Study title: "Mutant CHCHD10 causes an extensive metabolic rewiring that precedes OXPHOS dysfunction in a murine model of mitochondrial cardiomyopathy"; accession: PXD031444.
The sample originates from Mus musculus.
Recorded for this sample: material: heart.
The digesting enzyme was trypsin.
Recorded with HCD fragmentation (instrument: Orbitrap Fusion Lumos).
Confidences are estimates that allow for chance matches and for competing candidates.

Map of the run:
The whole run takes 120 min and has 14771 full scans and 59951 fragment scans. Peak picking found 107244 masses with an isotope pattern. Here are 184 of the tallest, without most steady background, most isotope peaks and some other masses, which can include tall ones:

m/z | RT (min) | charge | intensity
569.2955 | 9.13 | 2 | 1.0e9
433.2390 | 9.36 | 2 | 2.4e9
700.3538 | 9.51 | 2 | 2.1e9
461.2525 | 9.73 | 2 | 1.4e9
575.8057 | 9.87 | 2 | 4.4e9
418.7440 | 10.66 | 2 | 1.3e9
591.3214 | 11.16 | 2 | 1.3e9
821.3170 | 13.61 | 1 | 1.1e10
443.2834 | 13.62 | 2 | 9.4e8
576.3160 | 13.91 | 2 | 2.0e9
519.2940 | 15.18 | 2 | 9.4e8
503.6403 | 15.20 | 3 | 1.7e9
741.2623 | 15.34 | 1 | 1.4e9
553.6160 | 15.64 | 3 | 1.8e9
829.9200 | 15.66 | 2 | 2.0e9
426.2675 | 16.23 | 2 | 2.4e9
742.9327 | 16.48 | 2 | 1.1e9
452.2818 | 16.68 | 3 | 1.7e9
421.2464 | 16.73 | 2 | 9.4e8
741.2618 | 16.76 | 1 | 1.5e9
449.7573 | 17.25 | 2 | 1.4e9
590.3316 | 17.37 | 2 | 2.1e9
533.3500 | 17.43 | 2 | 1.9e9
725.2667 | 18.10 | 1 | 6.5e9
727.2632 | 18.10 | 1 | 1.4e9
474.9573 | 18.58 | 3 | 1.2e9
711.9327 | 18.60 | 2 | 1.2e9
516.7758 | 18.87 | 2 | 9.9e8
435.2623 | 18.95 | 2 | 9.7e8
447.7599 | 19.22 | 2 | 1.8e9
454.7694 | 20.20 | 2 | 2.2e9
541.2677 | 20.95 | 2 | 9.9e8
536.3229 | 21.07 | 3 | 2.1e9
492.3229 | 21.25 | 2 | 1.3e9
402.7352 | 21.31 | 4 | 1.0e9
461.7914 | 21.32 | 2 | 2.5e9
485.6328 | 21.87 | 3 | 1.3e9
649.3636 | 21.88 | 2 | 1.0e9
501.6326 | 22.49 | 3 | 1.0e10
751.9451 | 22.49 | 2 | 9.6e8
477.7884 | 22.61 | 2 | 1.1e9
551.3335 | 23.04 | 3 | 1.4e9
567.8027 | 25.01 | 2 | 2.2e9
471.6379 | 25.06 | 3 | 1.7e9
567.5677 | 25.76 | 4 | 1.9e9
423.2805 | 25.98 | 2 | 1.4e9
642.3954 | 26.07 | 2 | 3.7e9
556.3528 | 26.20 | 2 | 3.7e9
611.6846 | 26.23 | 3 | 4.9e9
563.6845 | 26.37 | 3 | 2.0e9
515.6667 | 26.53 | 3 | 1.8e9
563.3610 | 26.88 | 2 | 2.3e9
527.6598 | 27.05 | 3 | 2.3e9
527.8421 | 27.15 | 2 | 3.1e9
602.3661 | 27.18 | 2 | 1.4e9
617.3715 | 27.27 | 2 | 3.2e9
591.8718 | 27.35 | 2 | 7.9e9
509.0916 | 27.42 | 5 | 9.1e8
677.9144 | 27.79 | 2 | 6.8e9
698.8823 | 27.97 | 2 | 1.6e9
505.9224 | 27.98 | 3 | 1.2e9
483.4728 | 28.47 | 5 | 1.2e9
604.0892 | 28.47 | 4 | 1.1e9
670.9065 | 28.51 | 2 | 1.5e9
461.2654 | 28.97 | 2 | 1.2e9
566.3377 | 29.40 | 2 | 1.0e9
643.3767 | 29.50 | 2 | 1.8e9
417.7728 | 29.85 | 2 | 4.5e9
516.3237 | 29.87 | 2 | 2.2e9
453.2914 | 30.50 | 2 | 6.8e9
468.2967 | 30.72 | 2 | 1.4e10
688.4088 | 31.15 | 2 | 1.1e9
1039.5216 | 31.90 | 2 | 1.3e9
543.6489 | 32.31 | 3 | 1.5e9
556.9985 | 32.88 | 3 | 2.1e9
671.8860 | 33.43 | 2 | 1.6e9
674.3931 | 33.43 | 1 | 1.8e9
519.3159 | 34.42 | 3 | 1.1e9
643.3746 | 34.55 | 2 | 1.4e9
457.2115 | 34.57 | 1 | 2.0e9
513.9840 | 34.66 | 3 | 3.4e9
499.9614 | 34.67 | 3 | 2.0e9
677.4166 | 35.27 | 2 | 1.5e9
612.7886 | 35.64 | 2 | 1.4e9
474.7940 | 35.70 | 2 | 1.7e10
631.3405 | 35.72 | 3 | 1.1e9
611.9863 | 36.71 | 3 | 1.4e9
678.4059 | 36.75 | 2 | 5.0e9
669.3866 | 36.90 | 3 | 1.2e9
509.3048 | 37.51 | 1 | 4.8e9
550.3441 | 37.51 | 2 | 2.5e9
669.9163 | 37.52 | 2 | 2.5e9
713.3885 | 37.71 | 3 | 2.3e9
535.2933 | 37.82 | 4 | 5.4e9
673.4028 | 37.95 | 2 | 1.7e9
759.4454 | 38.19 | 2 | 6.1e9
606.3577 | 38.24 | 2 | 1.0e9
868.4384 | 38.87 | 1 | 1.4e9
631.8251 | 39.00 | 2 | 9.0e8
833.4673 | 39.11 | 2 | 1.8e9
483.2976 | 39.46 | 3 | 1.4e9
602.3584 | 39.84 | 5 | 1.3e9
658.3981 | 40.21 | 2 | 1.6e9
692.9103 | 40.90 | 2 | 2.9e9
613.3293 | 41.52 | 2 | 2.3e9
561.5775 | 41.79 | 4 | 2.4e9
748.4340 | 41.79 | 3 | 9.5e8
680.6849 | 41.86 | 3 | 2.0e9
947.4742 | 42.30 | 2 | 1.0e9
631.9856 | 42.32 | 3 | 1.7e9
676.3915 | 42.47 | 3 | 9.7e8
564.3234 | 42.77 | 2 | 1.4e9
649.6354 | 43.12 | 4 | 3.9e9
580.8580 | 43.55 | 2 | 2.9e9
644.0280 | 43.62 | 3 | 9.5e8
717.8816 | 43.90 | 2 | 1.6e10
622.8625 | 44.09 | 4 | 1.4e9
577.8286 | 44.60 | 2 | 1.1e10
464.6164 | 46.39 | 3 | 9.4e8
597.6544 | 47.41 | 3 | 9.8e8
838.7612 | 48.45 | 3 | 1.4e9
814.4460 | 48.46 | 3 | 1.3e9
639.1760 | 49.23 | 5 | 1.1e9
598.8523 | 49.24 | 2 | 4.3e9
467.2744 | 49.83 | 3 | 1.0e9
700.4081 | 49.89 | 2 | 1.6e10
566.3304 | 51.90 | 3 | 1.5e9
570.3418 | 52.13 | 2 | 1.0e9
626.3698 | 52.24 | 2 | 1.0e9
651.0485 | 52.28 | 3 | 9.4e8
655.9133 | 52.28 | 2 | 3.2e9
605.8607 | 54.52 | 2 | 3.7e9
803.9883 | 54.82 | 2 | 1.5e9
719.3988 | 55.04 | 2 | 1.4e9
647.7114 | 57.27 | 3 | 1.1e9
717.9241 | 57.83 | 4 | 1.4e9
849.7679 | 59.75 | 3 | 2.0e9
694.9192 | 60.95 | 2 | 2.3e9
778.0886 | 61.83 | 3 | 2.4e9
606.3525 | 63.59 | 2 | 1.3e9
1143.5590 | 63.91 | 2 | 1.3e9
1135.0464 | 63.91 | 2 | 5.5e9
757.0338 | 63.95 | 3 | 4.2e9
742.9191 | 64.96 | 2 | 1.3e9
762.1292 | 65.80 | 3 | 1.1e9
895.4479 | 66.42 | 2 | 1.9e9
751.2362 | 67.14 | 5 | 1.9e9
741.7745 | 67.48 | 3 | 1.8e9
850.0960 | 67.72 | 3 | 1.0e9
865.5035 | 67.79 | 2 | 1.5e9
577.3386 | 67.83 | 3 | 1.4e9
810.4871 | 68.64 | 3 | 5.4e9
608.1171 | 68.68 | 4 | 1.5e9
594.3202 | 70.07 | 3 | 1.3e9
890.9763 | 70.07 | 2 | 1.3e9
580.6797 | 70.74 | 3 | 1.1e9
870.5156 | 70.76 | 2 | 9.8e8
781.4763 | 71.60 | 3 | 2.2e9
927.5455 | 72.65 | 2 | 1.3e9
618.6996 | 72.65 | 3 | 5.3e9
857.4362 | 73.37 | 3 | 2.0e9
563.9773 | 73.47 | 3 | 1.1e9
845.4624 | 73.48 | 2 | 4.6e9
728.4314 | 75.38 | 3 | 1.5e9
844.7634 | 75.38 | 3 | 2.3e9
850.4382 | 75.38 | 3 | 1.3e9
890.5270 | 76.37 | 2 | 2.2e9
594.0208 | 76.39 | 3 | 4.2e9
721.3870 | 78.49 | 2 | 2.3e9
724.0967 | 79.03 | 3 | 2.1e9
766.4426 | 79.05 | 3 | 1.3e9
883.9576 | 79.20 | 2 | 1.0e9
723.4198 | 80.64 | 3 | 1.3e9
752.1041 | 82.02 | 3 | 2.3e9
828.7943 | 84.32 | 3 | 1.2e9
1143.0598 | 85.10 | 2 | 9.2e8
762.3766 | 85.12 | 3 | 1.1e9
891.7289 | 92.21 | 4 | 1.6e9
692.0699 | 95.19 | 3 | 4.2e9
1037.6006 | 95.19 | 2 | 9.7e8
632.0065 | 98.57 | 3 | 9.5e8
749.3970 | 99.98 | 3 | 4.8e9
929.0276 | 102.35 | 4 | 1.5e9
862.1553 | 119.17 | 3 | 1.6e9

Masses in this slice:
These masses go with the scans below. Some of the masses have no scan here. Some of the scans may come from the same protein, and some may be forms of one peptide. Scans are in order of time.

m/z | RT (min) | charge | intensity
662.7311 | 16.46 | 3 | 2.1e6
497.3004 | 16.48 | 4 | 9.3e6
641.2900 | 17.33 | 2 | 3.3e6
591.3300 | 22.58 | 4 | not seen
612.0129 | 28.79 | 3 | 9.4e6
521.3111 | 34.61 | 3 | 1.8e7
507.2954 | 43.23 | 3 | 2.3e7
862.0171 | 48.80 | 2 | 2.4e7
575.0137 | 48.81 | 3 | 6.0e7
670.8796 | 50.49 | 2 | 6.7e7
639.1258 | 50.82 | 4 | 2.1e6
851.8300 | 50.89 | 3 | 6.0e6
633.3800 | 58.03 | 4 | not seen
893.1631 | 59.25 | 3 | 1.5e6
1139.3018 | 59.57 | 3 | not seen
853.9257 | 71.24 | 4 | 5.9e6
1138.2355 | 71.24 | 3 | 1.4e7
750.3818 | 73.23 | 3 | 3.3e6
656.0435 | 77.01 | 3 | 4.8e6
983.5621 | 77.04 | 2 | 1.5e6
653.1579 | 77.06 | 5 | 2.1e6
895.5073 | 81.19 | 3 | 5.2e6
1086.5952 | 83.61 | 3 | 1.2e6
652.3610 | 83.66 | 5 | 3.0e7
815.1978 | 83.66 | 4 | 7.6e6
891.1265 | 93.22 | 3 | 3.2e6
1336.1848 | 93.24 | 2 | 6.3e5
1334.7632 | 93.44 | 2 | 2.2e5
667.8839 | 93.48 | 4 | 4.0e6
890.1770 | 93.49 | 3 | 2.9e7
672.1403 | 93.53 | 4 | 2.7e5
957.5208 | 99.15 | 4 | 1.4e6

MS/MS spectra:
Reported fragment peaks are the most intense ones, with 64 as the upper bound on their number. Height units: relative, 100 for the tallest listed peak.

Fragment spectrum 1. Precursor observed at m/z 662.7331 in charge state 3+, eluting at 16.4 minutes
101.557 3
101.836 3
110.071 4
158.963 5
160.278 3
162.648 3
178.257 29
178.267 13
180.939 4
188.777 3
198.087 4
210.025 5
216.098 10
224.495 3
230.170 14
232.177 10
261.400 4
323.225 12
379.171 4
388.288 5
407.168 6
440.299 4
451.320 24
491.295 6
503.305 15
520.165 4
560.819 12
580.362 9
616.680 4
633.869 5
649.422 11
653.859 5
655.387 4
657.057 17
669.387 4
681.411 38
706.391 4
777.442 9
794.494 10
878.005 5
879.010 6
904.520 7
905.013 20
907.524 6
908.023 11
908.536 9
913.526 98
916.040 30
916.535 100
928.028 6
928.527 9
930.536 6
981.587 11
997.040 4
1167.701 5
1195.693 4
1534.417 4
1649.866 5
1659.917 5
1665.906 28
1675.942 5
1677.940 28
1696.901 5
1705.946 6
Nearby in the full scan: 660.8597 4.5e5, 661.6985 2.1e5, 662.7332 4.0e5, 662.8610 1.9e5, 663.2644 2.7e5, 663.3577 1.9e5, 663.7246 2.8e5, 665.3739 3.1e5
Peptide matches:
1) [TMTpro]-K[TMTpro]EDREAPTK[TMTpro] (90%)
Explained peaks:
- y1, 451.320
- b3^2, 491.295
- y6^2, 503.305
- y7^2, 560.819
- b5^2, 633.869
- y3, 649.422
- p-17^3, 657.057
- b6^2, 669.387
- b3, 981.587

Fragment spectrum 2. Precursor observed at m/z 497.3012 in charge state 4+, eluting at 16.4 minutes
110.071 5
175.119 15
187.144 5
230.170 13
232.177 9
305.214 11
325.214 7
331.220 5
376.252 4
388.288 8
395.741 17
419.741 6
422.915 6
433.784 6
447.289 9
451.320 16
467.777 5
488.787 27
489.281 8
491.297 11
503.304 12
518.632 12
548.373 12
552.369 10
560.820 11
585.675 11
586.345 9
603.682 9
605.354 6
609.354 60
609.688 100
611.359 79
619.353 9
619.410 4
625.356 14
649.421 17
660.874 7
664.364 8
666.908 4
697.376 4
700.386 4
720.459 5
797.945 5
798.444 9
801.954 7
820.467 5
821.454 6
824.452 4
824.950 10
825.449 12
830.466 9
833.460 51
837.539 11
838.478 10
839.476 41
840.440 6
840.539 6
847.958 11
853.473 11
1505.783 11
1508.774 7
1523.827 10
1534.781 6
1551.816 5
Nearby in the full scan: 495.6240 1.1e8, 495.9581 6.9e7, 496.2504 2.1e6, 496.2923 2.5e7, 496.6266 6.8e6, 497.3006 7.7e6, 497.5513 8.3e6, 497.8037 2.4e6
The same neutral mass as scan 1, in a different charge state and at about the same time. Recurring here: scan 1's b3^2, y1, y3, y6^2 and y7^2.
Peptide matches:
1) [TMTpro]-K[TMTpro]EDREAPTK[TMTpro] (90%)
Explained peaks:
- tag ion, 305.214
- y3^2, 325.214
- b5^3, 422.915
- b2^2, 433.784
- y1, 451.320
- b3^2, 491.297
- y6^2, 503.304
- y2, 552.369
- y7^2, 560.820
- b5-17^2, 625.356
- y3, 649.421
- b6-17^2, 660.874
- y4, 720.459

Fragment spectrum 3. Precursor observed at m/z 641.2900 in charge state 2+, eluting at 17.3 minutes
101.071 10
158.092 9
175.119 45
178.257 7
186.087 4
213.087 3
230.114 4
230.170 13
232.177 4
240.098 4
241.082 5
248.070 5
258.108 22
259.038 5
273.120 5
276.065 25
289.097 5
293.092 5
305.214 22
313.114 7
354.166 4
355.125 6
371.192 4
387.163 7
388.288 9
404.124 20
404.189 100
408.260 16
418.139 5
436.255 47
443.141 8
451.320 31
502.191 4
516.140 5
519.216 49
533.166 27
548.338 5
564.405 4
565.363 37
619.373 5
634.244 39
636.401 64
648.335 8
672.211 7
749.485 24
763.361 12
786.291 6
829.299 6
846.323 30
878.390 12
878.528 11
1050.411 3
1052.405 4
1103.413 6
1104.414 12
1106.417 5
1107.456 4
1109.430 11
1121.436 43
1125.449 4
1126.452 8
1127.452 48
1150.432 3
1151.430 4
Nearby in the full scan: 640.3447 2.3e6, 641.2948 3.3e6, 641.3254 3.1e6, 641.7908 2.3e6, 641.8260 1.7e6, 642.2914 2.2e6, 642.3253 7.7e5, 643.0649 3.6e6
Peptide matches:
1) [TMTpro]-MPDDDGGDR (99%)
Explained peaks:
- y1-17, 158.092
- y1, 175.119
- internal PD, 213.087
- y2-17, 273.120
- tag ion, 305.214
- y4-17, 387.163
- y4, 404.189
- a1, 408.260
- b1, 436.255
- internal PDDD, 443.141
- y5-17, 502.191
- y5, 519.216
- y6, 634.244
- b3, 648.335
- b4, 763.361
- y8-17, 829.299
- y8, 846.323
- b5, 878.390
- b8, 1107.456

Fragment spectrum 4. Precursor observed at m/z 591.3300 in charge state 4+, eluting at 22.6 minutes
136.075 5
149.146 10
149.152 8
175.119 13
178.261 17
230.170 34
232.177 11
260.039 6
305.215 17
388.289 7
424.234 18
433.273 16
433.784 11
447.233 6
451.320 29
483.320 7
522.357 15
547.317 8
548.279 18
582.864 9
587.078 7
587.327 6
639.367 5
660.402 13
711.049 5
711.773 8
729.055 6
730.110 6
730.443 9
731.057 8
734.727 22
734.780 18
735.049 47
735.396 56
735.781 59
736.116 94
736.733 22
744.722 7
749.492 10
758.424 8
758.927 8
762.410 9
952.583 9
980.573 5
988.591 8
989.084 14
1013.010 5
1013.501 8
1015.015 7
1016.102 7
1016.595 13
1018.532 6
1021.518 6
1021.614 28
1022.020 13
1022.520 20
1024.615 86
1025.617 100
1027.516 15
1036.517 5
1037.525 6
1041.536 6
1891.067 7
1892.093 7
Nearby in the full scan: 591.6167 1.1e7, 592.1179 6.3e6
Peptide matches:
1) [TMTpro]-AAREDK[TMTpro]GTYTITASNR (90%)
Explained peaks:
- immonium Y, 136.075
- y1, 175.119
- tag ion, 305.215
- b5^2, 424.234
- y4, 447.233
- y5, 548.279
- p-17^4, 587.078
- p-17^4 M+1, 587.327
- b12^3, 639.367
- y11^2, 758.424
- y11^2 M+1, 758.927
- y7, 762.410

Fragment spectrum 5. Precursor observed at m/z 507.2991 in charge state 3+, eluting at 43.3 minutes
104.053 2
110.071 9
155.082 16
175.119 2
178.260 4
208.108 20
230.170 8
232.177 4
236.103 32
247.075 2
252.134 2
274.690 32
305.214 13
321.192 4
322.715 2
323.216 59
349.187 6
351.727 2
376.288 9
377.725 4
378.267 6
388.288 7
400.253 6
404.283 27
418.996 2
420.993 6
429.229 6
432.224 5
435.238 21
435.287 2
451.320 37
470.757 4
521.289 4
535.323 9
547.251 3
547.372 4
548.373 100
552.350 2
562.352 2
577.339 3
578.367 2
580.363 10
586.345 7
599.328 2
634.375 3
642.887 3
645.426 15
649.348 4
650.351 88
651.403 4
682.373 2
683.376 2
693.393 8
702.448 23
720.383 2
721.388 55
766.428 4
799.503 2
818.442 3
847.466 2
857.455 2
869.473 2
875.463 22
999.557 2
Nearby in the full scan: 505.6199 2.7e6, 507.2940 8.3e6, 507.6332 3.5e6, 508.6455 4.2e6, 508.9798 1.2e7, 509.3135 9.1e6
Peptide matches:
1) [TMTpro]-VMDAPGPPK[TMTpro] (99%)
Explained peaks:
- immonium M, 104.053
- internal PG, 155.082
- internal MD, 247.075
- internal PGP, 252.134
- y2^2, 274.690
- tag ion, 305.214
- y3^2, 323.216
- internal PGPP, 349.187
- y4^2, 351.727
- a1, 376.288
- y5^2, 400.253
- b1, 404.283
- y1, 451.320
- b2, 535.323
- y2, 548.373
- y3, 645.426
- b3, 650.351
- a4, 693.393
- y4, 702.448
- b4, 721.388
- y5, 799.503
- b5, 818.442
- a6, 847.466
- b6-18, 857.455
- b6, 875.463

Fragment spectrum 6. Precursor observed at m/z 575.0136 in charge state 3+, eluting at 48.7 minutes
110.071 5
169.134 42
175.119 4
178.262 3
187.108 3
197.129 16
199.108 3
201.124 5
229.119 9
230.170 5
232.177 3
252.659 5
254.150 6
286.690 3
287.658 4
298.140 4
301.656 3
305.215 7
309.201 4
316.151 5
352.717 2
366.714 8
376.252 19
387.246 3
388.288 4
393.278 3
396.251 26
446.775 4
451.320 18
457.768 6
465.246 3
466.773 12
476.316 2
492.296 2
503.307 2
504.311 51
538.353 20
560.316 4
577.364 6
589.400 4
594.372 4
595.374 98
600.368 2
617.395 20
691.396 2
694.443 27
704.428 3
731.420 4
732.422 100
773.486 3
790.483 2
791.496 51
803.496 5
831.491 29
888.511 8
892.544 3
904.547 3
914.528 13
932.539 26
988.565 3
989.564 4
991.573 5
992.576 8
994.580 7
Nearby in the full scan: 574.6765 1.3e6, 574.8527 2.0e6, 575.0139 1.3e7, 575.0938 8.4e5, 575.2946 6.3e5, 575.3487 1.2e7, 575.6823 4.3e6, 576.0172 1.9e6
Peptide matches:
1) [TMTpro]-AQIDVTPVGSK[TMTpro] (99%)
Explained peaks:
- internal PV-28, 169.134
- internal PV, 197.129
- internal TP, 199.108
- internal VT, 201.124
- internal ID, 229.119
- internal PVG, 254.150
- internal DVT-18, 298.140
- tag ion, 305.215
- internal DVT, 316.151
- b1, 376.252
- y5-18^2, 387.246
- y5^2, 396.251
- y6^2, 446.775
- y1, 451.320
- a2, 476.316
- b2, 504.311
- y2, 538.353
- y3-18, 577.364
- a3, 589.400
- y3, 595.374
- b3-17, 600.368
- b3, 617.395
- y4, 694.443
- a4, 704.428
- b4, 732.422
- y5-18, 773.486
- y5, 791.496
- a5, 803.496
- b5, 831.491
- y6, 892.544
- a6, 904.547
- b6-18, 914.528
- b6, 932.539

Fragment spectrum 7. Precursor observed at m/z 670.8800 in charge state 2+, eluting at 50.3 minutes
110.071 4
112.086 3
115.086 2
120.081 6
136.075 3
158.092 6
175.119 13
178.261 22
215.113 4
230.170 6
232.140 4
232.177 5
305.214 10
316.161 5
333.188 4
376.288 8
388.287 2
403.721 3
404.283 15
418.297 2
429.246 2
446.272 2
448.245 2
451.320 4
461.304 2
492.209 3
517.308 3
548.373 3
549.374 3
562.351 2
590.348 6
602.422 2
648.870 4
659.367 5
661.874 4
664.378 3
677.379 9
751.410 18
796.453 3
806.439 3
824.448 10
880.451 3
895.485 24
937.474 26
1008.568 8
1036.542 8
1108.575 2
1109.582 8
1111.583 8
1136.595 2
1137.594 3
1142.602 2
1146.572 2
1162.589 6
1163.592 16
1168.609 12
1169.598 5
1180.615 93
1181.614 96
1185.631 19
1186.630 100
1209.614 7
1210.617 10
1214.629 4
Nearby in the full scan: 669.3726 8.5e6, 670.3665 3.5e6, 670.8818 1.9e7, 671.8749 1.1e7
Peptide matches:
1) [TMTpro]-VGESFALTGR (99%)
Explained peaks:
- immonium R-17, 112.086
- immonium F, 120.081
- y1-17, 158.092
- y1, 175.119
- y2-17, 215.113
- y2, 232.140
- tag ion, 305.214
- y3-17, 316.161
- y3, 333.188
- a1, 376.288
- b1, 404.283
- y4-17, 429.246
- y4, 446.272
- b2, 461.304
- y5, 517.308
- a3, 562.351
- b3, 590.348
- b4-18, 659.367
- p-18^2, 661.874
- y6, 664.378
- b4, 677.379
- y7, 751.410
- a5, 796.453
- b5-18, 806.439
- b5, 824.448
- y8, 880.451
- b6, 895.485
- y9, 937.474
- b7, 1008.568

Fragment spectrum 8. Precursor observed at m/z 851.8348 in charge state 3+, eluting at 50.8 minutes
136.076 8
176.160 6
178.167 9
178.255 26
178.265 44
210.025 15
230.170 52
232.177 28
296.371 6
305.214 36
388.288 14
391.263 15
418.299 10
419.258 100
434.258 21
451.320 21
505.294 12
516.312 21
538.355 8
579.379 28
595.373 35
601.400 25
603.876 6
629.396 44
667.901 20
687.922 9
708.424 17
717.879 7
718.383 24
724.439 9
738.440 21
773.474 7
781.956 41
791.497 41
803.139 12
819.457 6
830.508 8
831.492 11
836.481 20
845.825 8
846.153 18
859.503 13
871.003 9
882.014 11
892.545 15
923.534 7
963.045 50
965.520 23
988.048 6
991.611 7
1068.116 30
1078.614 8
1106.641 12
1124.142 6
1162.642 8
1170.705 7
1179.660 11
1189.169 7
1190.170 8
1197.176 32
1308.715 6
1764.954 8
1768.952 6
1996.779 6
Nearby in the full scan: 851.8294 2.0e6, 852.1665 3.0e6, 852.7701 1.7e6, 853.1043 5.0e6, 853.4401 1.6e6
Compared with scan 6, the neutral mass is about 830.46 Da heavier. The peaks in common include scan 6's y1, y2, y3, y5 and y6.
Peptide matches:
1) [TMTpro]-EAPTK[TMTpro]AQIDVTPVGSK[TMTpro] (90%)
Explained peaks:
- tag ion, 305.214
- b1, 434.258
- y1, 451.320
- b2, 505.294
- y2, 538.355
- y3, 595.373
- b6^2, 603.876
- b7^2, 667.901
- b8^2, 724.439
- b9^2, 781.956
- y5, 791.497
- internal PTK[TMTpro]AQ, 830.508
- b10^2, 831.492
- b11^2, 882.014
- y6, 892.545
- y7, 991.611
- y8, 1106.641

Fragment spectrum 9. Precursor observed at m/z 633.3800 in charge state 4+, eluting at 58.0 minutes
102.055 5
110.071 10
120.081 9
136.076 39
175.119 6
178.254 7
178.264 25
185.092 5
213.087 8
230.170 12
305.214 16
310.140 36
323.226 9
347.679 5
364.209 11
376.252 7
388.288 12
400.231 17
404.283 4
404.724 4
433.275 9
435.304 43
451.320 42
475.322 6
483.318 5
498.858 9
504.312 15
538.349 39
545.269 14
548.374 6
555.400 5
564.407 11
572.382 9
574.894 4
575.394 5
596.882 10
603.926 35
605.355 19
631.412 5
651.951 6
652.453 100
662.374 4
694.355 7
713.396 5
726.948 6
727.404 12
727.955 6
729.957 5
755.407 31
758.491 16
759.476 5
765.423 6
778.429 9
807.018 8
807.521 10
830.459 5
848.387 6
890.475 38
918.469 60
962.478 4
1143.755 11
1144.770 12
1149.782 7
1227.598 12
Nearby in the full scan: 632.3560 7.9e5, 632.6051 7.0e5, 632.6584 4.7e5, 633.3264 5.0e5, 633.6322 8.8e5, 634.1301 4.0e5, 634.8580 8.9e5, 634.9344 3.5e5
Peptide matches:
1) TTARDPIYPPDPPIK[TMTpro]LK[TMTpro] (99%)
Explained peaks:
- immonium Y, 136.076
- b2-18, 185.092
- internal DP, 213.087
- tag ion, 305.214
- internal PPD, 310.140
- y6^3, 435.304
- y1, 451.320
- y3^2, 498.858
- y9^3, 538.349
- b5, 545.269
- y4^2, 555.400
- y2, 564.407
- y5^2, 603.926
- y6^2, 652.453
- b7, 755.407
- y8^2, 758.491
- y9^2, 807.018
- y9^2 M+1, 807.521
- a8, 890.475
- b8, 918.469
- b11, 1227.598

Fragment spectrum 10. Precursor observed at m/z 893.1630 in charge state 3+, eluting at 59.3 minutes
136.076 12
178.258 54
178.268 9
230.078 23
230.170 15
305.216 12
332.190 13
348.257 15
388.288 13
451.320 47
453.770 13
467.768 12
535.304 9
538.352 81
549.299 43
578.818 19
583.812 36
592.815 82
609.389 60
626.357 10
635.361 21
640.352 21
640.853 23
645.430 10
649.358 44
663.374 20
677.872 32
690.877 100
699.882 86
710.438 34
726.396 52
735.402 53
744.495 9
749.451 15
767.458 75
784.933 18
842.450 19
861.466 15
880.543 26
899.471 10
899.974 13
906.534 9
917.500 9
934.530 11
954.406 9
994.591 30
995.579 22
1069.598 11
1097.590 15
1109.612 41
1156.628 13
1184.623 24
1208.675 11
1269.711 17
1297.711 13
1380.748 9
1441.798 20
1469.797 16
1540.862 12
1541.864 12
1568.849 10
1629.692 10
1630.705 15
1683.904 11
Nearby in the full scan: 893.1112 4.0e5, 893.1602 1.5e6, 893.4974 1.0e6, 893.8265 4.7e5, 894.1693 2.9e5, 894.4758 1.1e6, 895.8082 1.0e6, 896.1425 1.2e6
Peptide matches:
1) [TMTpro]-RSDTGLYSITAVN[Deamidated]NLGTASK[TMTpro] (98%)
Explained peaks:
- immonium Y, 136.076
- internal N[Deamidated]N, 230.078
- tag ion, 305.216
- b3^2, 332.190
- y1, 451.320
- b6^2, 467.768
- y2, 538.352
- b7^2, 549.299
- b8-18^2, 583.812
- b8^2, 592.815
- y3, 609.389
- b9^2, 649.358
- b3, 663.374
- b10^2, 699.882
- y4, 710.438
- b11-18^2, 726.396
- b11^2, 735.402
- y5-18, 749.451
- y5, 767.458
- b12^2, 784.933
- b13^2, 842.450
- y6, 880.543
- b14^2, 899.471
- b14^2 M+1, 899.974
- a6, 906.534
- b6-17, 917.500
- b6, 934.530
- y7, 994.591
- a7, 1069.598
- b7, 1097.590
- y8, 1109.612
- a8, 1156.628
- b8, 1184.623
- y9, 1208.675
- a9, 1269.711
- b9, 1297.711
- a11, 1441.798
- b11, 1469.797
- a12, 1540.862
- a12 M+1, 1541.864
- b12, 1568.849

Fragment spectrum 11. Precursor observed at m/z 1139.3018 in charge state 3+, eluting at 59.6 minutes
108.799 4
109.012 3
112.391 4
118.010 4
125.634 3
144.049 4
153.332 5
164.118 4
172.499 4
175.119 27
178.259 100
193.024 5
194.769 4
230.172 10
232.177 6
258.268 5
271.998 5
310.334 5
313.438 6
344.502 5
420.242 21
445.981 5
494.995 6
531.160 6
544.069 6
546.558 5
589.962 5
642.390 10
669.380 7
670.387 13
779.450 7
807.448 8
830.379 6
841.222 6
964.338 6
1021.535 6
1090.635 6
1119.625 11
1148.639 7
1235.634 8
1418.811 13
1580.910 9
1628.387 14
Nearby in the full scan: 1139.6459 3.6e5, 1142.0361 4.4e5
Peptide matches:
1) [TMTpro]-DLHHVDVDK[TMTpro]TEVSLVWNK[TMTpro]PDR as its M+1 isotope (90%)
Explained peaks:
- y1, 175.119
- b1, 420.242
- a3, 642.390
- b3, 670.387
- a4, 779.450
- b4, 807.448
- b6, 1021.535
- y13^2, 1090.635
- y6, 1119.625
- b15^2, 1148.639
- b8, 1235.634
- y9, 1418.811

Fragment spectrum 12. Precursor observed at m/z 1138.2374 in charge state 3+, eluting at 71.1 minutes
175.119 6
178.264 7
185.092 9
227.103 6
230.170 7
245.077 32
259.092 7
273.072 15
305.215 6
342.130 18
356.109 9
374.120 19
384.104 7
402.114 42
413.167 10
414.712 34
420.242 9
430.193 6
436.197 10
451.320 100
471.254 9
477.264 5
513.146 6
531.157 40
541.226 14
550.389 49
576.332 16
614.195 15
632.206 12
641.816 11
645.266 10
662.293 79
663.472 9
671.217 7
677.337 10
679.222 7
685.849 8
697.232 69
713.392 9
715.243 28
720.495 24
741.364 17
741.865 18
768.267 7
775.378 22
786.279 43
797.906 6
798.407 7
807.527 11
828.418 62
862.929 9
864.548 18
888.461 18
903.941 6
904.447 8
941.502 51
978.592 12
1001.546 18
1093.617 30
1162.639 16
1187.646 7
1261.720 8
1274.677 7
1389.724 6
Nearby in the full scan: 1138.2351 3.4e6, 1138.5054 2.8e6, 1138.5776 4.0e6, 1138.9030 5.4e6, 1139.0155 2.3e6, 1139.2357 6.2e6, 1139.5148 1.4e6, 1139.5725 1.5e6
Peptide matches:
1) [TMTpro]-DGVHDIPEDAQLETAENSSVIIIPEC[Carbamidomethyl]TR (99%)
Explained peaks:
- y1, 175.119
- tag ion, 305.215
- internal PED, 342.130
- internal PEDA, 413.167
- b5^2, 414.712
- b1, 420.242
- y3, 436.197
- b6^2, 471.254
- b2, 477.264
- internal PEDAQ, 541.226
- b3, 576.332
- b9^2, 641.816
- y5-17, 645.266
- y5, 662.293
- b10^2, 677.337
- b4, 713.392
- b11^2, 741.364
- b11^2 M+1, 741.865
- y6, 775.378
- b12^2, 797.906
- b12^2 M+1, 798.407
- b5, 828.418
- y7, 888.461
- b14-18^2, 903.941
- b14-18^2 M+1, 904.447
- b6, 941.502
- y8, 1001.546
- y10, 1187.646
- y11, 1274.677

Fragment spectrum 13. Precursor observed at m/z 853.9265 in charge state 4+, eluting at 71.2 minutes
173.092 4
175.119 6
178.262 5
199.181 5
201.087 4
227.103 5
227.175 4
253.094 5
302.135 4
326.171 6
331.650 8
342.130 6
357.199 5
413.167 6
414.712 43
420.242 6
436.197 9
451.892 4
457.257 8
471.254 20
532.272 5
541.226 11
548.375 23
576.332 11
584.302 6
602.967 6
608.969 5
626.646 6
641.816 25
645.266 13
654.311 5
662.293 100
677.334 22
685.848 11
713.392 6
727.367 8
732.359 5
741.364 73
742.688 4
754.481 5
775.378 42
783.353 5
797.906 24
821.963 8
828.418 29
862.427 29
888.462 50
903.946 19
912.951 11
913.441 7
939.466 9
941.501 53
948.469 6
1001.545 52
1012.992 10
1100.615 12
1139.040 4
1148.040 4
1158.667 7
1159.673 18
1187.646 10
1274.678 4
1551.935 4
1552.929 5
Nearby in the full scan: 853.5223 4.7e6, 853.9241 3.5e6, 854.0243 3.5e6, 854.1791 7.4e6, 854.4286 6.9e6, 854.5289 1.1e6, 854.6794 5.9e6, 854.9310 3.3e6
Same neutral mass as scan 12, at another charge and at about the same time. Shared peaks include scan 12's y1, y3, y5, y6, y7, y8, y10 and y11.
Peptide matches:
1) [TMTpro]-DGVHDIPEDAQLETAENSSVIIIPEC[Carbamidomethyl]TR (99%)
Explained peaks:
- internal TA, 173.092
- y1, 175.119
- internal II-28, 199.181
- internal AE, 201.087
- internal PE, 227.103
- internal II, 227.175
- internal HD, 253.094
- internal ETA, 302.135
- internal DIP, 326.171
- y5^2, 331.650
- internal PED, 342.130
- b4^2, 357.199
- internal PEDA, 413.167
- b5^2, 414.712
- b1, 420.242
- y3, 436.197
- b6^2, 471.254
- internal PEDAQ, 541.226
- b3, 576.332
- b8^2, 584.302
- b9^2, 641.816
- y5-17, 645.266
- internal PEDAQL, 654.311
- y5, 662.293
- b10^2, 677.334
- b4, 713.392
- b11-18^2, 732.359
- b11^2, 741.364
- y6, 775.378
- b12^2, 797.906
- b5, 828.418
- b13^2, 862.427
- y7, 888.462
- b14-18^2, 903.946
- b14^2, 912.951
- b15-18^2, 939.466
- b6, 941.501
- b15^2, 948.469
- y8, 1001.545
- b16^2, 1012.992
- y9, 1100.615
- b19-18^2, 1148.040
- y10, 1187.646
- y11, 1274.678

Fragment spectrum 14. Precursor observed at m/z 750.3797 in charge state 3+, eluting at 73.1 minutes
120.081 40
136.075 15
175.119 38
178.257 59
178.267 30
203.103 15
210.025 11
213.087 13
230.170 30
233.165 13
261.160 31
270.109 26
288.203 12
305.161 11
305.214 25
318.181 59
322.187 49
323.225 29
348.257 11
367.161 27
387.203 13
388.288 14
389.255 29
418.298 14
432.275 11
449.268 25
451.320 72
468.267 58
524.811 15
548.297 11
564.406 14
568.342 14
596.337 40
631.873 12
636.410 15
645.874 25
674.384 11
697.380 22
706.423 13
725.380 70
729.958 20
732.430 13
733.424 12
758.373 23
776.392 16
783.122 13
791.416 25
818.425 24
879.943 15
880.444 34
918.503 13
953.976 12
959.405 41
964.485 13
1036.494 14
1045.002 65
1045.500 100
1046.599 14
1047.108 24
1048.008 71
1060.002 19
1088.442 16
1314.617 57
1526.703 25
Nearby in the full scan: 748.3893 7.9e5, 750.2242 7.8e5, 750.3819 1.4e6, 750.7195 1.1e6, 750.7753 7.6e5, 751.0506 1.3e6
Peptide matches:
1) [TMTpro]-YRVPDLLEGC[Carbamidomethyl]QYEFR (90%)
Explained peaks:
- immonium F, 120.081
- immonium Y, 136.075
- y1, 175.119
- y2-17, 305.161
- tag ion, 305.214
- y2, 322.187
- b5^2, 468.267
- b6^2, 524.811
- b8^2, 645.874
- b9^2, 674.384
- b3-17, 706.423
- b11^2, 818.425
- b5-17, 918.503
- y7, 959.405
- b13^2, 964.485
- y8, 1088.442
- y10, 1314.617
- y12, 1526.703

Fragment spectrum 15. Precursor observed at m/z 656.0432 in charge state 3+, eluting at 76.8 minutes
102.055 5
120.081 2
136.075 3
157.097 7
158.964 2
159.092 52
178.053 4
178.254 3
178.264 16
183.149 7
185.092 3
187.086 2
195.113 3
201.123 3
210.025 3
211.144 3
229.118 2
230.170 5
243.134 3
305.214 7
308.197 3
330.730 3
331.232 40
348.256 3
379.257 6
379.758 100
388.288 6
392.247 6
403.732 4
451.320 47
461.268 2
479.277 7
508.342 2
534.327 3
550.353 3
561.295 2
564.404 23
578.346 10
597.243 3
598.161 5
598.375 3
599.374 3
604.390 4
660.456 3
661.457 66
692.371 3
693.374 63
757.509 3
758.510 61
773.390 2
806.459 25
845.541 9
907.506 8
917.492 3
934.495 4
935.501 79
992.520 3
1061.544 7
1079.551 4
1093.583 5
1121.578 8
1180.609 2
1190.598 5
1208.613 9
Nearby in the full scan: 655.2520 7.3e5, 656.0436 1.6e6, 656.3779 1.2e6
Peptide matches:
1) [TMTpro]-SSVDLEWSPPLK[TMTpro] (99%)
Explained peaks:
- immonium E, 102.055
- internal SP-28, 157.097
- immonium W, 159.092
- internal PL-28, 183.149
- internal SP, 185.092
- internal PP, 195.113
- internal DL-28, 201.123
- internal PL, 211.144
- internal DL, 229.118
- internal LE, 243.134
- tag ion, 305.214
- internal PPL, 308.197
- y3^2, 331.232
- y4^2, 379.758
- b1, 392.247
- y1, 451.320
- b2-18, 461.268
- b2, 479.277
- a3, 550.353
- y2, 564.404
- b3, 578.346
- y3, 661.457
- b4, 693.374
- y4, 758.510
- b5, 806.459
- y5, 845.541
- a6, 907.506
- b6-18, 917.492
- b6, 935.501
- a7, 1093.583
- b7, 1121.578
- b8-18, 1190.598
- b8, 1208.613

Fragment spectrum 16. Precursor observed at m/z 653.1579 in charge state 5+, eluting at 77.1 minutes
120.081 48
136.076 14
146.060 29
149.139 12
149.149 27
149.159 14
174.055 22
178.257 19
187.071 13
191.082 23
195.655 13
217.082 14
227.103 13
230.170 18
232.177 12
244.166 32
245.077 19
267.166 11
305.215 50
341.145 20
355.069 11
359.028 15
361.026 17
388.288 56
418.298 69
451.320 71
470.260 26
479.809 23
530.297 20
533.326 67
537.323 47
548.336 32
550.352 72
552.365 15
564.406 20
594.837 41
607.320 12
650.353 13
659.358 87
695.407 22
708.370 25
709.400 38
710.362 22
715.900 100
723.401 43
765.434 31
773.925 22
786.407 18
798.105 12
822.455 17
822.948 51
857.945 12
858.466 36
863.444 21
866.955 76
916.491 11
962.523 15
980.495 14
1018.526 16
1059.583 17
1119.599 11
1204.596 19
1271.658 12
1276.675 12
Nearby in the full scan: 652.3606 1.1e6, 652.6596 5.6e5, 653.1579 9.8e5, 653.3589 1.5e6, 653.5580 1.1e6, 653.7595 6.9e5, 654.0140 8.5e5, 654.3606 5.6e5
Peptide matches:
1) [TMTpro]-IDW[Trp->Kynurenin]FK[TMTpro]DEADVLEDDRTHIK[TMTpro] (90%)
Explained peaks:
- immonium F, 120.081
- internal AD, 187.071
- internal DE-28, 217.082
- internal DE, 245.077
- tag ion, 305.215
- b1, 418.298
- y1, 451.320
- y5^2, 479.809
- b2, 533.326
- y6^2, 537.323
- internal K[TMTpro]D, 548.336
- y2, 564.406
- y7^2, 594.837
- y8-18^2, 650.353
- y8^2, 659.358
- a3, 695.407
- b6^2, 709.400
- y9^2, 715.900
- b3, 723.401
- y10^2, 765.434
- b7^2, 773.925
- y15^3, 798.105
- y11^2, 822.948
- b9-18^2, 857.945
- y12^2, 858.466
- b9^2, 866.955
- b10^2, 916.491
- y14^2, 980.495

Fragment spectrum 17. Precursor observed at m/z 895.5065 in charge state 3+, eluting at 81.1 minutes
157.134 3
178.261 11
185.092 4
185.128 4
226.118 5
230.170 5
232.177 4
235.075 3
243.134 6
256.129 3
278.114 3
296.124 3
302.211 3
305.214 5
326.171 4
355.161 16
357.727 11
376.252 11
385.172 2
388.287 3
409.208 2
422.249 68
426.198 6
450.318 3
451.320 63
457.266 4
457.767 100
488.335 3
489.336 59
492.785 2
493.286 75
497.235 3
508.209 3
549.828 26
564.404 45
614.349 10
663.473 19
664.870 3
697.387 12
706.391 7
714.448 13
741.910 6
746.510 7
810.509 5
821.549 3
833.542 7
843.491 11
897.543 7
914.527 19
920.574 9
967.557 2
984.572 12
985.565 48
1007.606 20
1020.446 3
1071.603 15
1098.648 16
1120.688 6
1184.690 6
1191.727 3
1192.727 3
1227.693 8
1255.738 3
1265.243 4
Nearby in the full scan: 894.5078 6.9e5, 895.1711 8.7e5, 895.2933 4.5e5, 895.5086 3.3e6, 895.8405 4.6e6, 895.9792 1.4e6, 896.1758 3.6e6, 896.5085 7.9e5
Peptide matches:
1) [TMTpro]-ALPQEAAIETTAISSSM[Oxidation]VIK[TMTpro] (99%)
Explained peaks:
- internal AI-28, 157.134
- internal AI, 185.128
- internal PQ, 226.118
- internal SM[Oxidation], 235.075
- internal IE, 243.134
- tag ion, 305.214
- internal PQE, 355.161
- b1, 376.252
- internal PQEA, 426.198
- y1, 451.320
- b2, 489.336
- y6^2, 492.785
- internal PQEAA, 497.235
- y2, 564.404
- y3, 663.473
- b4, 714.448
- y4-64, 746.510
- y4, 810.509
- y5-64, 833.542
- b5, 843.491
- y5, 897.543
- b6, 914.527
- y6-64, 920.574
- b7-18, 967.557
- y6, 984.572
- b7, 985.565
- y7-64, 1007.606
- y7, 1071.603
- b8, 1098.648
- y8-64, 1120.688
- y8, 1184.690
- y9-64, 1191.727
- y9-64 M+1, 1192.727
- b9, 1227.693

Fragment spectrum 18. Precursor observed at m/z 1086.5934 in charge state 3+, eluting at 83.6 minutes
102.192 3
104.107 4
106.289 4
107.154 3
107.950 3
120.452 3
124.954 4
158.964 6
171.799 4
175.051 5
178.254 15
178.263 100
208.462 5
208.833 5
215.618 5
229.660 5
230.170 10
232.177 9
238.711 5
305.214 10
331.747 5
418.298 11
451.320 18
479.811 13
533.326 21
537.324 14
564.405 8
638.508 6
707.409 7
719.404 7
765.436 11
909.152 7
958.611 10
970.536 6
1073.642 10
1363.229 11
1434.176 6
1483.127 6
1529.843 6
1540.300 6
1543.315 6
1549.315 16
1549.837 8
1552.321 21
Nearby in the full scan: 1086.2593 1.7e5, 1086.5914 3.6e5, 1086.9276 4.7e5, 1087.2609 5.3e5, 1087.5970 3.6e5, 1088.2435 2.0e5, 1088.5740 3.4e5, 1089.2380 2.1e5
Against scan 16, the neutral mass is about 3.99 Da lighter. Shared peaks include that scan's b1, b2, y1, y2, y5^2, y6^2 and y10^2. Moved by the same mass, divided by the ion's charge: scan 16's b3 to 719.404, b6^2 to 707.409.
Peptide matches:
1) [TMTpro]-IDWFK[TMTpro]DEADVLEDDRTHIK[TMTpro] (99%)
Explained peaks:
- tag ion, 305.214
- b1, 418.298
- y1, 451.320
- y5^2, 479.811
- b2, 533.326
- y6^2, 537.324
- y2, 564.405
- b6^2, 707.409
- b3, 719.404
- y10^2, 765.436
- y17^3, 909.152
- y5, 958.611
- y6, 1073.642
- y17^2, 1363.229
- y10, 1529.843

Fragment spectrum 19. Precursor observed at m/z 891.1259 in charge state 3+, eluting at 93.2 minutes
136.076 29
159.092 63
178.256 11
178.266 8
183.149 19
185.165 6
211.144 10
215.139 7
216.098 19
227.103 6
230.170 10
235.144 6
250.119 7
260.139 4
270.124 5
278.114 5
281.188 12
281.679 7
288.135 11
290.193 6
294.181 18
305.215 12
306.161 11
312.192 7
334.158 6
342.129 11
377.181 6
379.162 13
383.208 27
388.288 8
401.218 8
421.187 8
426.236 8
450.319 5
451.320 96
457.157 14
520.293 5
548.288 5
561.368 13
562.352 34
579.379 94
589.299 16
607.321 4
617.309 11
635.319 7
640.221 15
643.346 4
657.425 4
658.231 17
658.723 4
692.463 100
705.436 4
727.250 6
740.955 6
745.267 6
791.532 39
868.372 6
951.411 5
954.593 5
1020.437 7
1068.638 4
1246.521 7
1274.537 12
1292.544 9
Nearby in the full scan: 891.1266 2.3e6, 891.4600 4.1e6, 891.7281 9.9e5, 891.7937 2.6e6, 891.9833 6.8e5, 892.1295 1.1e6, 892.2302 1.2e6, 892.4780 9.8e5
Peptide matches:
1) LTWFSPEDDGGSPITNYVIQK[TMTpro] (99%)
Explained peaks:
- immonium Y, 136.076
- immonium W, 159.092
- internal PI-28, 183.149
- internal PI, 211.144
- b2, 215.139
- internal TN, 216.098
- internal PE, 227.103
- internal NY-28, 250.119
- internal TW-28, 260.139
- internal TW-18, 270.124
- internal NY, 278.114
- y2-17^2, 281.679
- internal TW, 288.135
- y2^2, 290.193
- internal PIT-18, 294.181
- tag ion, 305.215
- internal WF-28, 306.161
- internal PIT, 312.192
- internal WF, 334.158
- internal PED, 342.129
- internal NYV, 377.181
- internal TNY, 379.162
- b3-18, 383.208
- b3, 401.218
- internal WFS, 421.187
- internal PITN, 426.236
- y1, 451.320
- internal PEDD, 457.157
- a4, 520.293
- b4, 548.288
- y2-18, 561.368
- y2-17, 562.352
- y2, 579.379
- internal PITNY, 589.299
- a5, 607.321
- b5-18, 617.309
- b5, 635.319
- y3, 692.463
- y4, 791.532
- y5, 954.593
- y6, 1068.638
- b12-18, 1274.537
- b12, 1292.544

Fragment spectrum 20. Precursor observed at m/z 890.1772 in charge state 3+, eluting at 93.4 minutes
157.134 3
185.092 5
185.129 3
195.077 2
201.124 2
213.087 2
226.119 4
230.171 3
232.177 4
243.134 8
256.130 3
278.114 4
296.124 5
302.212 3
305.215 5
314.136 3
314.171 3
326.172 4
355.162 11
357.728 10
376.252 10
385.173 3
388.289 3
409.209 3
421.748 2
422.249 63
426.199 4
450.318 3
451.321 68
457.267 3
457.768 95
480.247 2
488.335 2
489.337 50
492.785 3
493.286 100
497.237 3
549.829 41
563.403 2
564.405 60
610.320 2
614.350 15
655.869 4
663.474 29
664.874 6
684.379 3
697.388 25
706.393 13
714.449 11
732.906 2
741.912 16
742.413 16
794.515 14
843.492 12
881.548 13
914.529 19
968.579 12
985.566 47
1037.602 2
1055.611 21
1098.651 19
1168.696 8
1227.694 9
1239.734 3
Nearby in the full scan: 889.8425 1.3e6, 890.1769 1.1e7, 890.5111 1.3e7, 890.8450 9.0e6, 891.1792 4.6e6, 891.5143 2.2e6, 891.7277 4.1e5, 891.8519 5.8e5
Against scan 17, the neutral mass is about 15.99 Da lighter. The peaks in common include scan 17's b5, b6, b7, b8, b9, y1, y2 and y3. Moved by the same mass: scan 17's y4 to 794.515, y5 to 881.548, y6 to 968.579, y7 to 1055.611, y8 to 1168.696.
Peptide matches:
1) [TMTpro]-ALPQEAAIETTAISSSMVIK[TMTpro] (99%)
Explained peaks:
- internal AI-28, 157.134
- internal AI, 185.129
- internal IS, 201.124
- internal PQ, 226.119
- internal IE, 243.134
- tag ion, 305.215
- internal AIE, 314.171
- internal PQE, 355.162
- b1, 376.252
- internal PQEA, 426.199
- y1, 451.321
- b2, 489.337
- internal PQEAA, 497.237
- y2, 564.405
- internal PQEAAI, 610.320
- y3, 663.474
- b4, 714.449
- y4, 794.515
- b5, 843.492
- y5, 881.548
- b6, 914.529
- y6, 968.579
- b7, 985.566
- y7-18, 1037.602
- y7, 1055.611
- b8, 1098.651
- y8, 1168.696
- b9, 1227.694
- y9, 1239.734

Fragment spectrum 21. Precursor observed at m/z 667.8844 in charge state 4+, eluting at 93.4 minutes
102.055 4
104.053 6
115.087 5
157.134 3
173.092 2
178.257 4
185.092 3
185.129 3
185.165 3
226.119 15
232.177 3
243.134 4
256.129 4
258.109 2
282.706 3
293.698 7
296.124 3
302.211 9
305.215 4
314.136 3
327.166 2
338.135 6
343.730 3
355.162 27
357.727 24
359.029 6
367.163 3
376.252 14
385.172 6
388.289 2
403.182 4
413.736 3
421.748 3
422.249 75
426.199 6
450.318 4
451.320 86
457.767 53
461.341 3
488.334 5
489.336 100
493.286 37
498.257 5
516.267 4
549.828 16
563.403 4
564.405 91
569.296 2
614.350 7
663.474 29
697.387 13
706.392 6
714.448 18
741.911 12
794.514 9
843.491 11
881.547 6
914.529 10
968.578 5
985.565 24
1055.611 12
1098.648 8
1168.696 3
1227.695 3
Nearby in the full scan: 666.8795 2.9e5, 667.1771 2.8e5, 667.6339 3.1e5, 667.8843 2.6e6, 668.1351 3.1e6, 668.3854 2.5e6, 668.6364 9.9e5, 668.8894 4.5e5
The same neutral mass as scan 20, at another charge and at about the same time. The peaks in common include scan 20's y1, y2, y3, y4, y5, y6, y7 and y8.
Peptide matches:
1) [TMTpro]-ALPQEAAIETTAISSSMVIK[TMTpro] (99%)
Explained peaks:
- immonium E, 102.055
- immonium M, 104.053
- internal AI-28, 157.134
- internal TA, 173.092
- internal AI, 185.129
- internal PQ, 226.119
- internal IE, 243.134
- internal QE, 258.109
- y2^2, 282.706
- tag ion, 305.215
- internal PQE, 355.162
- b1, 376.252
- internal ETTA, 403.182
- internal PQEA, 426.199
- y1, 451.320
- a2, 461.341
- b2, 489.336
- y2, 564.405
- y3, 663.474
- b4, 714.448
- y4, 794.514
- b5, 843.491
- y5, 881.547
- b6, 914.529
- y6, 968.578
- b7, 985.565
- y7, 1055.611
- b8, 1098.648
- y8, 1168.696
- b9, 1227.695

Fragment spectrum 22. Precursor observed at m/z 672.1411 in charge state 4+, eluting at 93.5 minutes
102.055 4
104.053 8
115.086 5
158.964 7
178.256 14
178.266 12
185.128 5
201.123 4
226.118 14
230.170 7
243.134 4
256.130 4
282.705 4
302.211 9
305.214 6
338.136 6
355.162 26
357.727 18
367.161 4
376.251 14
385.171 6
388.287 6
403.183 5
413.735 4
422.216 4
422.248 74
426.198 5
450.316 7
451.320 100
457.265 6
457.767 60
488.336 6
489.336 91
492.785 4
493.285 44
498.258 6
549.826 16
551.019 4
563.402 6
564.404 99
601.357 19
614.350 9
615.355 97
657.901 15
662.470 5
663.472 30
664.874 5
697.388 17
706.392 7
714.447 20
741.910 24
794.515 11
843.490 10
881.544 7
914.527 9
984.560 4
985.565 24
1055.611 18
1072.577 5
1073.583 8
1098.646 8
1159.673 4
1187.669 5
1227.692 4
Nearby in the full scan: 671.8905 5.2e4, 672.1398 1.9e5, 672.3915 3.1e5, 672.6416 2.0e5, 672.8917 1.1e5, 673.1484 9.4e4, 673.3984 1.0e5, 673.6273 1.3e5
Peptide matches:
1) [TMTpro]-ALPQEAAIETTAISSSM[Oxidation]VIK[TMTpro] as its M+1 isotope (90%)
Explained peaks:
- immonium E, 102.055
- immonium M, 104.053
- y2^2, 282.705
- tag ion, 305.214
- internal PQE, 355.162
- b1, 376.251
- internal ETTA, 403.183
- internal PQEA, 426.198
- y1, 451.320
- b2, 489.336
- y6^2, 492.785
- y6^2 M+1, 493.285
- y2, 564.404
- y3, 663.472
- b4, 714.447
- b5, 843.490
- b6, 914.527
- b7, 985.565
- b8, 1098.646
- b9, 1227.692

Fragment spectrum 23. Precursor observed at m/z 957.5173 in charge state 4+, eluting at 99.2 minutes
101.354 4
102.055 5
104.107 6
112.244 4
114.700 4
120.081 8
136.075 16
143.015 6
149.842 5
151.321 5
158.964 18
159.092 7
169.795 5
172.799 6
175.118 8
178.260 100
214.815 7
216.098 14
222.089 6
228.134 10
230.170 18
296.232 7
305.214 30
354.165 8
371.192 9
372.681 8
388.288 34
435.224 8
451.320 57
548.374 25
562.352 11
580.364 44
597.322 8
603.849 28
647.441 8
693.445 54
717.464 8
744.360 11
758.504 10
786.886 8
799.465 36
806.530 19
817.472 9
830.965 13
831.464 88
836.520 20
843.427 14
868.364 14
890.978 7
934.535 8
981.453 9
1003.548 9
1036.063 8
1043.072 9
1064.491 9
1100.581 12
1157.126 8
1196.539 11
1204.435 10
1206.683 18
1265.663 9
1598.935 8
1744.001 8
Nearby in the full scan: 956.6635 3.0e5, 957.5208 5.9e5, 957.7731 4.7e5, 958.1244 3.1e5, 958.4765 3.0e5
Peptide matches:
1) [TMTpro]-EYM[Oxidation]VISWK[TMTpro]PPLDDGGSEITNYIIEK[TMTpro] as its M+1 isotope (80%)
2) [TMTpro]-EYM[Oxidation]VISWK[TMTpro]PPLDDGGSEITN[Deamidated]YIIEK[TMTpro] (10%)
The 1 Da shift has two readings: isotope or deamidation.
Explained peaks, taking the likeliest candidate:
- immonium E, 102.055
- immonium Y, 136.075
- immonium W, 159.092
- tag ion, 305.214
- y1, 451.320
- y2-18, 562.352
- y2, 580.364
- b2, 597.322
- y3, 693.445
- b3, 744.360
- y4, 806.530
- b8^2, 831.464
- b4, 843.427
- b15^2, 1157.126

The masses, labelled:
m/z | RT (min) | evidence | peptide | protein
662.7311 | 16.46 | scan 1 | [TMTpro]-K[TMTpro]EDREAPTK[TMTpro] | Ttn
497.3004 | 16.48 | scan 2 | [TMTpro]-K[TMTpro]EDREAPTK[TMTpro] | Ttn
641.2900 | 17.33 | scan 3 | [TMTpro]-MPDDDGGDR | Ttn
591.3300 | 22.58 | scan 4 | [TMTpro]-AAREDK[TMTpro]GTYTITASNR | Ttn
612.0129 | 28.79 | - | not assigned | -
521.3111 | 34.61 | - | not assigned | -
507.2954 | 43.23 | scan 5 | [TMTpro]-VMDAPGPPK[TMTpro] | Ttn
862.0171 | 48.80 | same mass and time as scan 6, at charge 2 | [TMTpro]-AQIDVTPVGSK[TMTpro] | Ttn
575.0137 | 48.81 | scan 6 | [TMTpro]-AQIDVTPVGSK[TMTpro] | Ttn
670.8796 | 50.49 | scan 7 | [TMTpro]-VGESFALTGR | Ttn
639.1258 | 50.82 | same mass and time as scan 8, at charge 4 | [TMTpro]-EAPTK[TMTpro]AQIDVTPVGSK[TMTpro] | Ttn
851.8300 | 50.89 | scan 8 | [TMTpro]-EAPTK[TMTpro]AQIDVTPVGSK[TMTpro] | Ttn
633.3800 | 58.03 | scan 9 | TTARDPIYPPDPPIK[TMTpro]LK[TMTpro] | Ttn
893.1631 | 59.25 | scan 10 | [TMTpro]-RSDTGLYSITAVN[Deamidated]NLGTASK[TMTpro] | Ttn
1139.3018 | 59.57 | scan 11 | [TMTpro]-DLHHVDVDK[TMTpro]TEVSLVWNK[TMTpro]PDR as its M+1 isotope | Ttn
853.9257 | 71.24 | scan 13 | [TMTpro]-DGVHDIPEDAQLETAENSSVIIIPEC[Carbamidomethyl]TR | Ttn
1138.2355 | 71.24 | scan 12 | [TMTpro]-DGVHDIPEDAQLETAENSSVIIIPEC[Carbamidomethyl]TR | Ttn
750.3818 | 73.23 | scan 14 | [TMTpro]-YRVPDLLEGC[Carbamidomethyl]QYEFR | Ttn
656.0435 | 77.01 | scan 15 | [TMTpro]-SSVDLEWSPPLK[TMTpro] | Ttn
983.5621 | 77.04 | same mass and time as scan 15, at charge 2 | [TMTpro]-SSVDLEWSPPLK[TMTpro] | Ttn
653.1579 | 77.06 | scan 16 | [TMTpro]-IDW[Trp->Kynurenin]FK[TMTpro]DEADVLEDDRTHIK[TMTpro] | Ttn
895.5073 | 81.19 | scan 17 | [TMTpro]-ALPQEAAIETTAISSSM[Oxidation]VIK[TMTpro] | Ttn
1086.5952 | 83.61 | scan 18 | [TMTpro]-IDWFK[TMTpro]DEADVLEDDRTHIK[TMTpro] | Ttn
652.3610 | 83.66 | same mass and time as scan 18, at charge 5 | [TMTpro]-IDWFK[TMTpro]DEADVLEDDRTHIK[TMTpro] | Ttn
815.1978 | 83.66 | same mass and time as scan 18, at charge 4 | [TMTpro]-IDWFK[TMTpro]DEADVLEDDRTHIK[TMTpro] | Ttn
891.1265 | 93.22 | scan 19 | LTWFSPEDDGGSPITNYVIQK[TMTpro] | Ttn
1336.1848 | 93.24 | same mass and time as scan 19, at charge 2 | LTWFSPEDDGGSPITNYVIQK[TMTpro] | Ttn
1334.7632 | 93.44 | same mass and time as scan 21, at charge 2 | [TMTpro]-ALPQEAAIETTAISSSMVIK[TMTpro] | Ttn
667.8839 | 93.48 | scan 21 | [TMTpro]-ALPQEAAIETTAISSSMVIK[TMTpro] | Ttn
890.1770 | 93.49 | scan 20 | [TMTpro]-ALPQEAAIETTAISSSMVIK[TMTpro] | Ttn
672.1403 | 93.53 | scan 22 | [TMTpro]-ALPQEAAIETTAISSSM[Oxidation]VIK[TMTpro] as its M+1 isotope | Ttn
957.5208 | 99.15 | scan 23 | [TMTpro]-EYM[Oxidation]VISWK[TMTpro]PPLDDGGSEITNYIIEK[TMTpro] as its M+1 isotope (uncertain) | Ttn

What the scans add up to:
- Scans 1, 2, 3, 4, 5, 6, 7, 8, 9, 10, 11, 12, 13, 14, 15, 16, 17, 18, 19, 20, 21, 22 and 23: 17 peptides of Titin (Ttn, A2ASS6). These scans cover residues 17256-17271, 17645-17672, 17697-17705, 17723-17731, 17792-17808, 17977-17996, 18224-18235, 18353-18372, 18424-18444, 18621-18630, 18639-18657, 18716-18740, 18860-18874, 19043-19062 and 19204-19224 of its 35213 residues.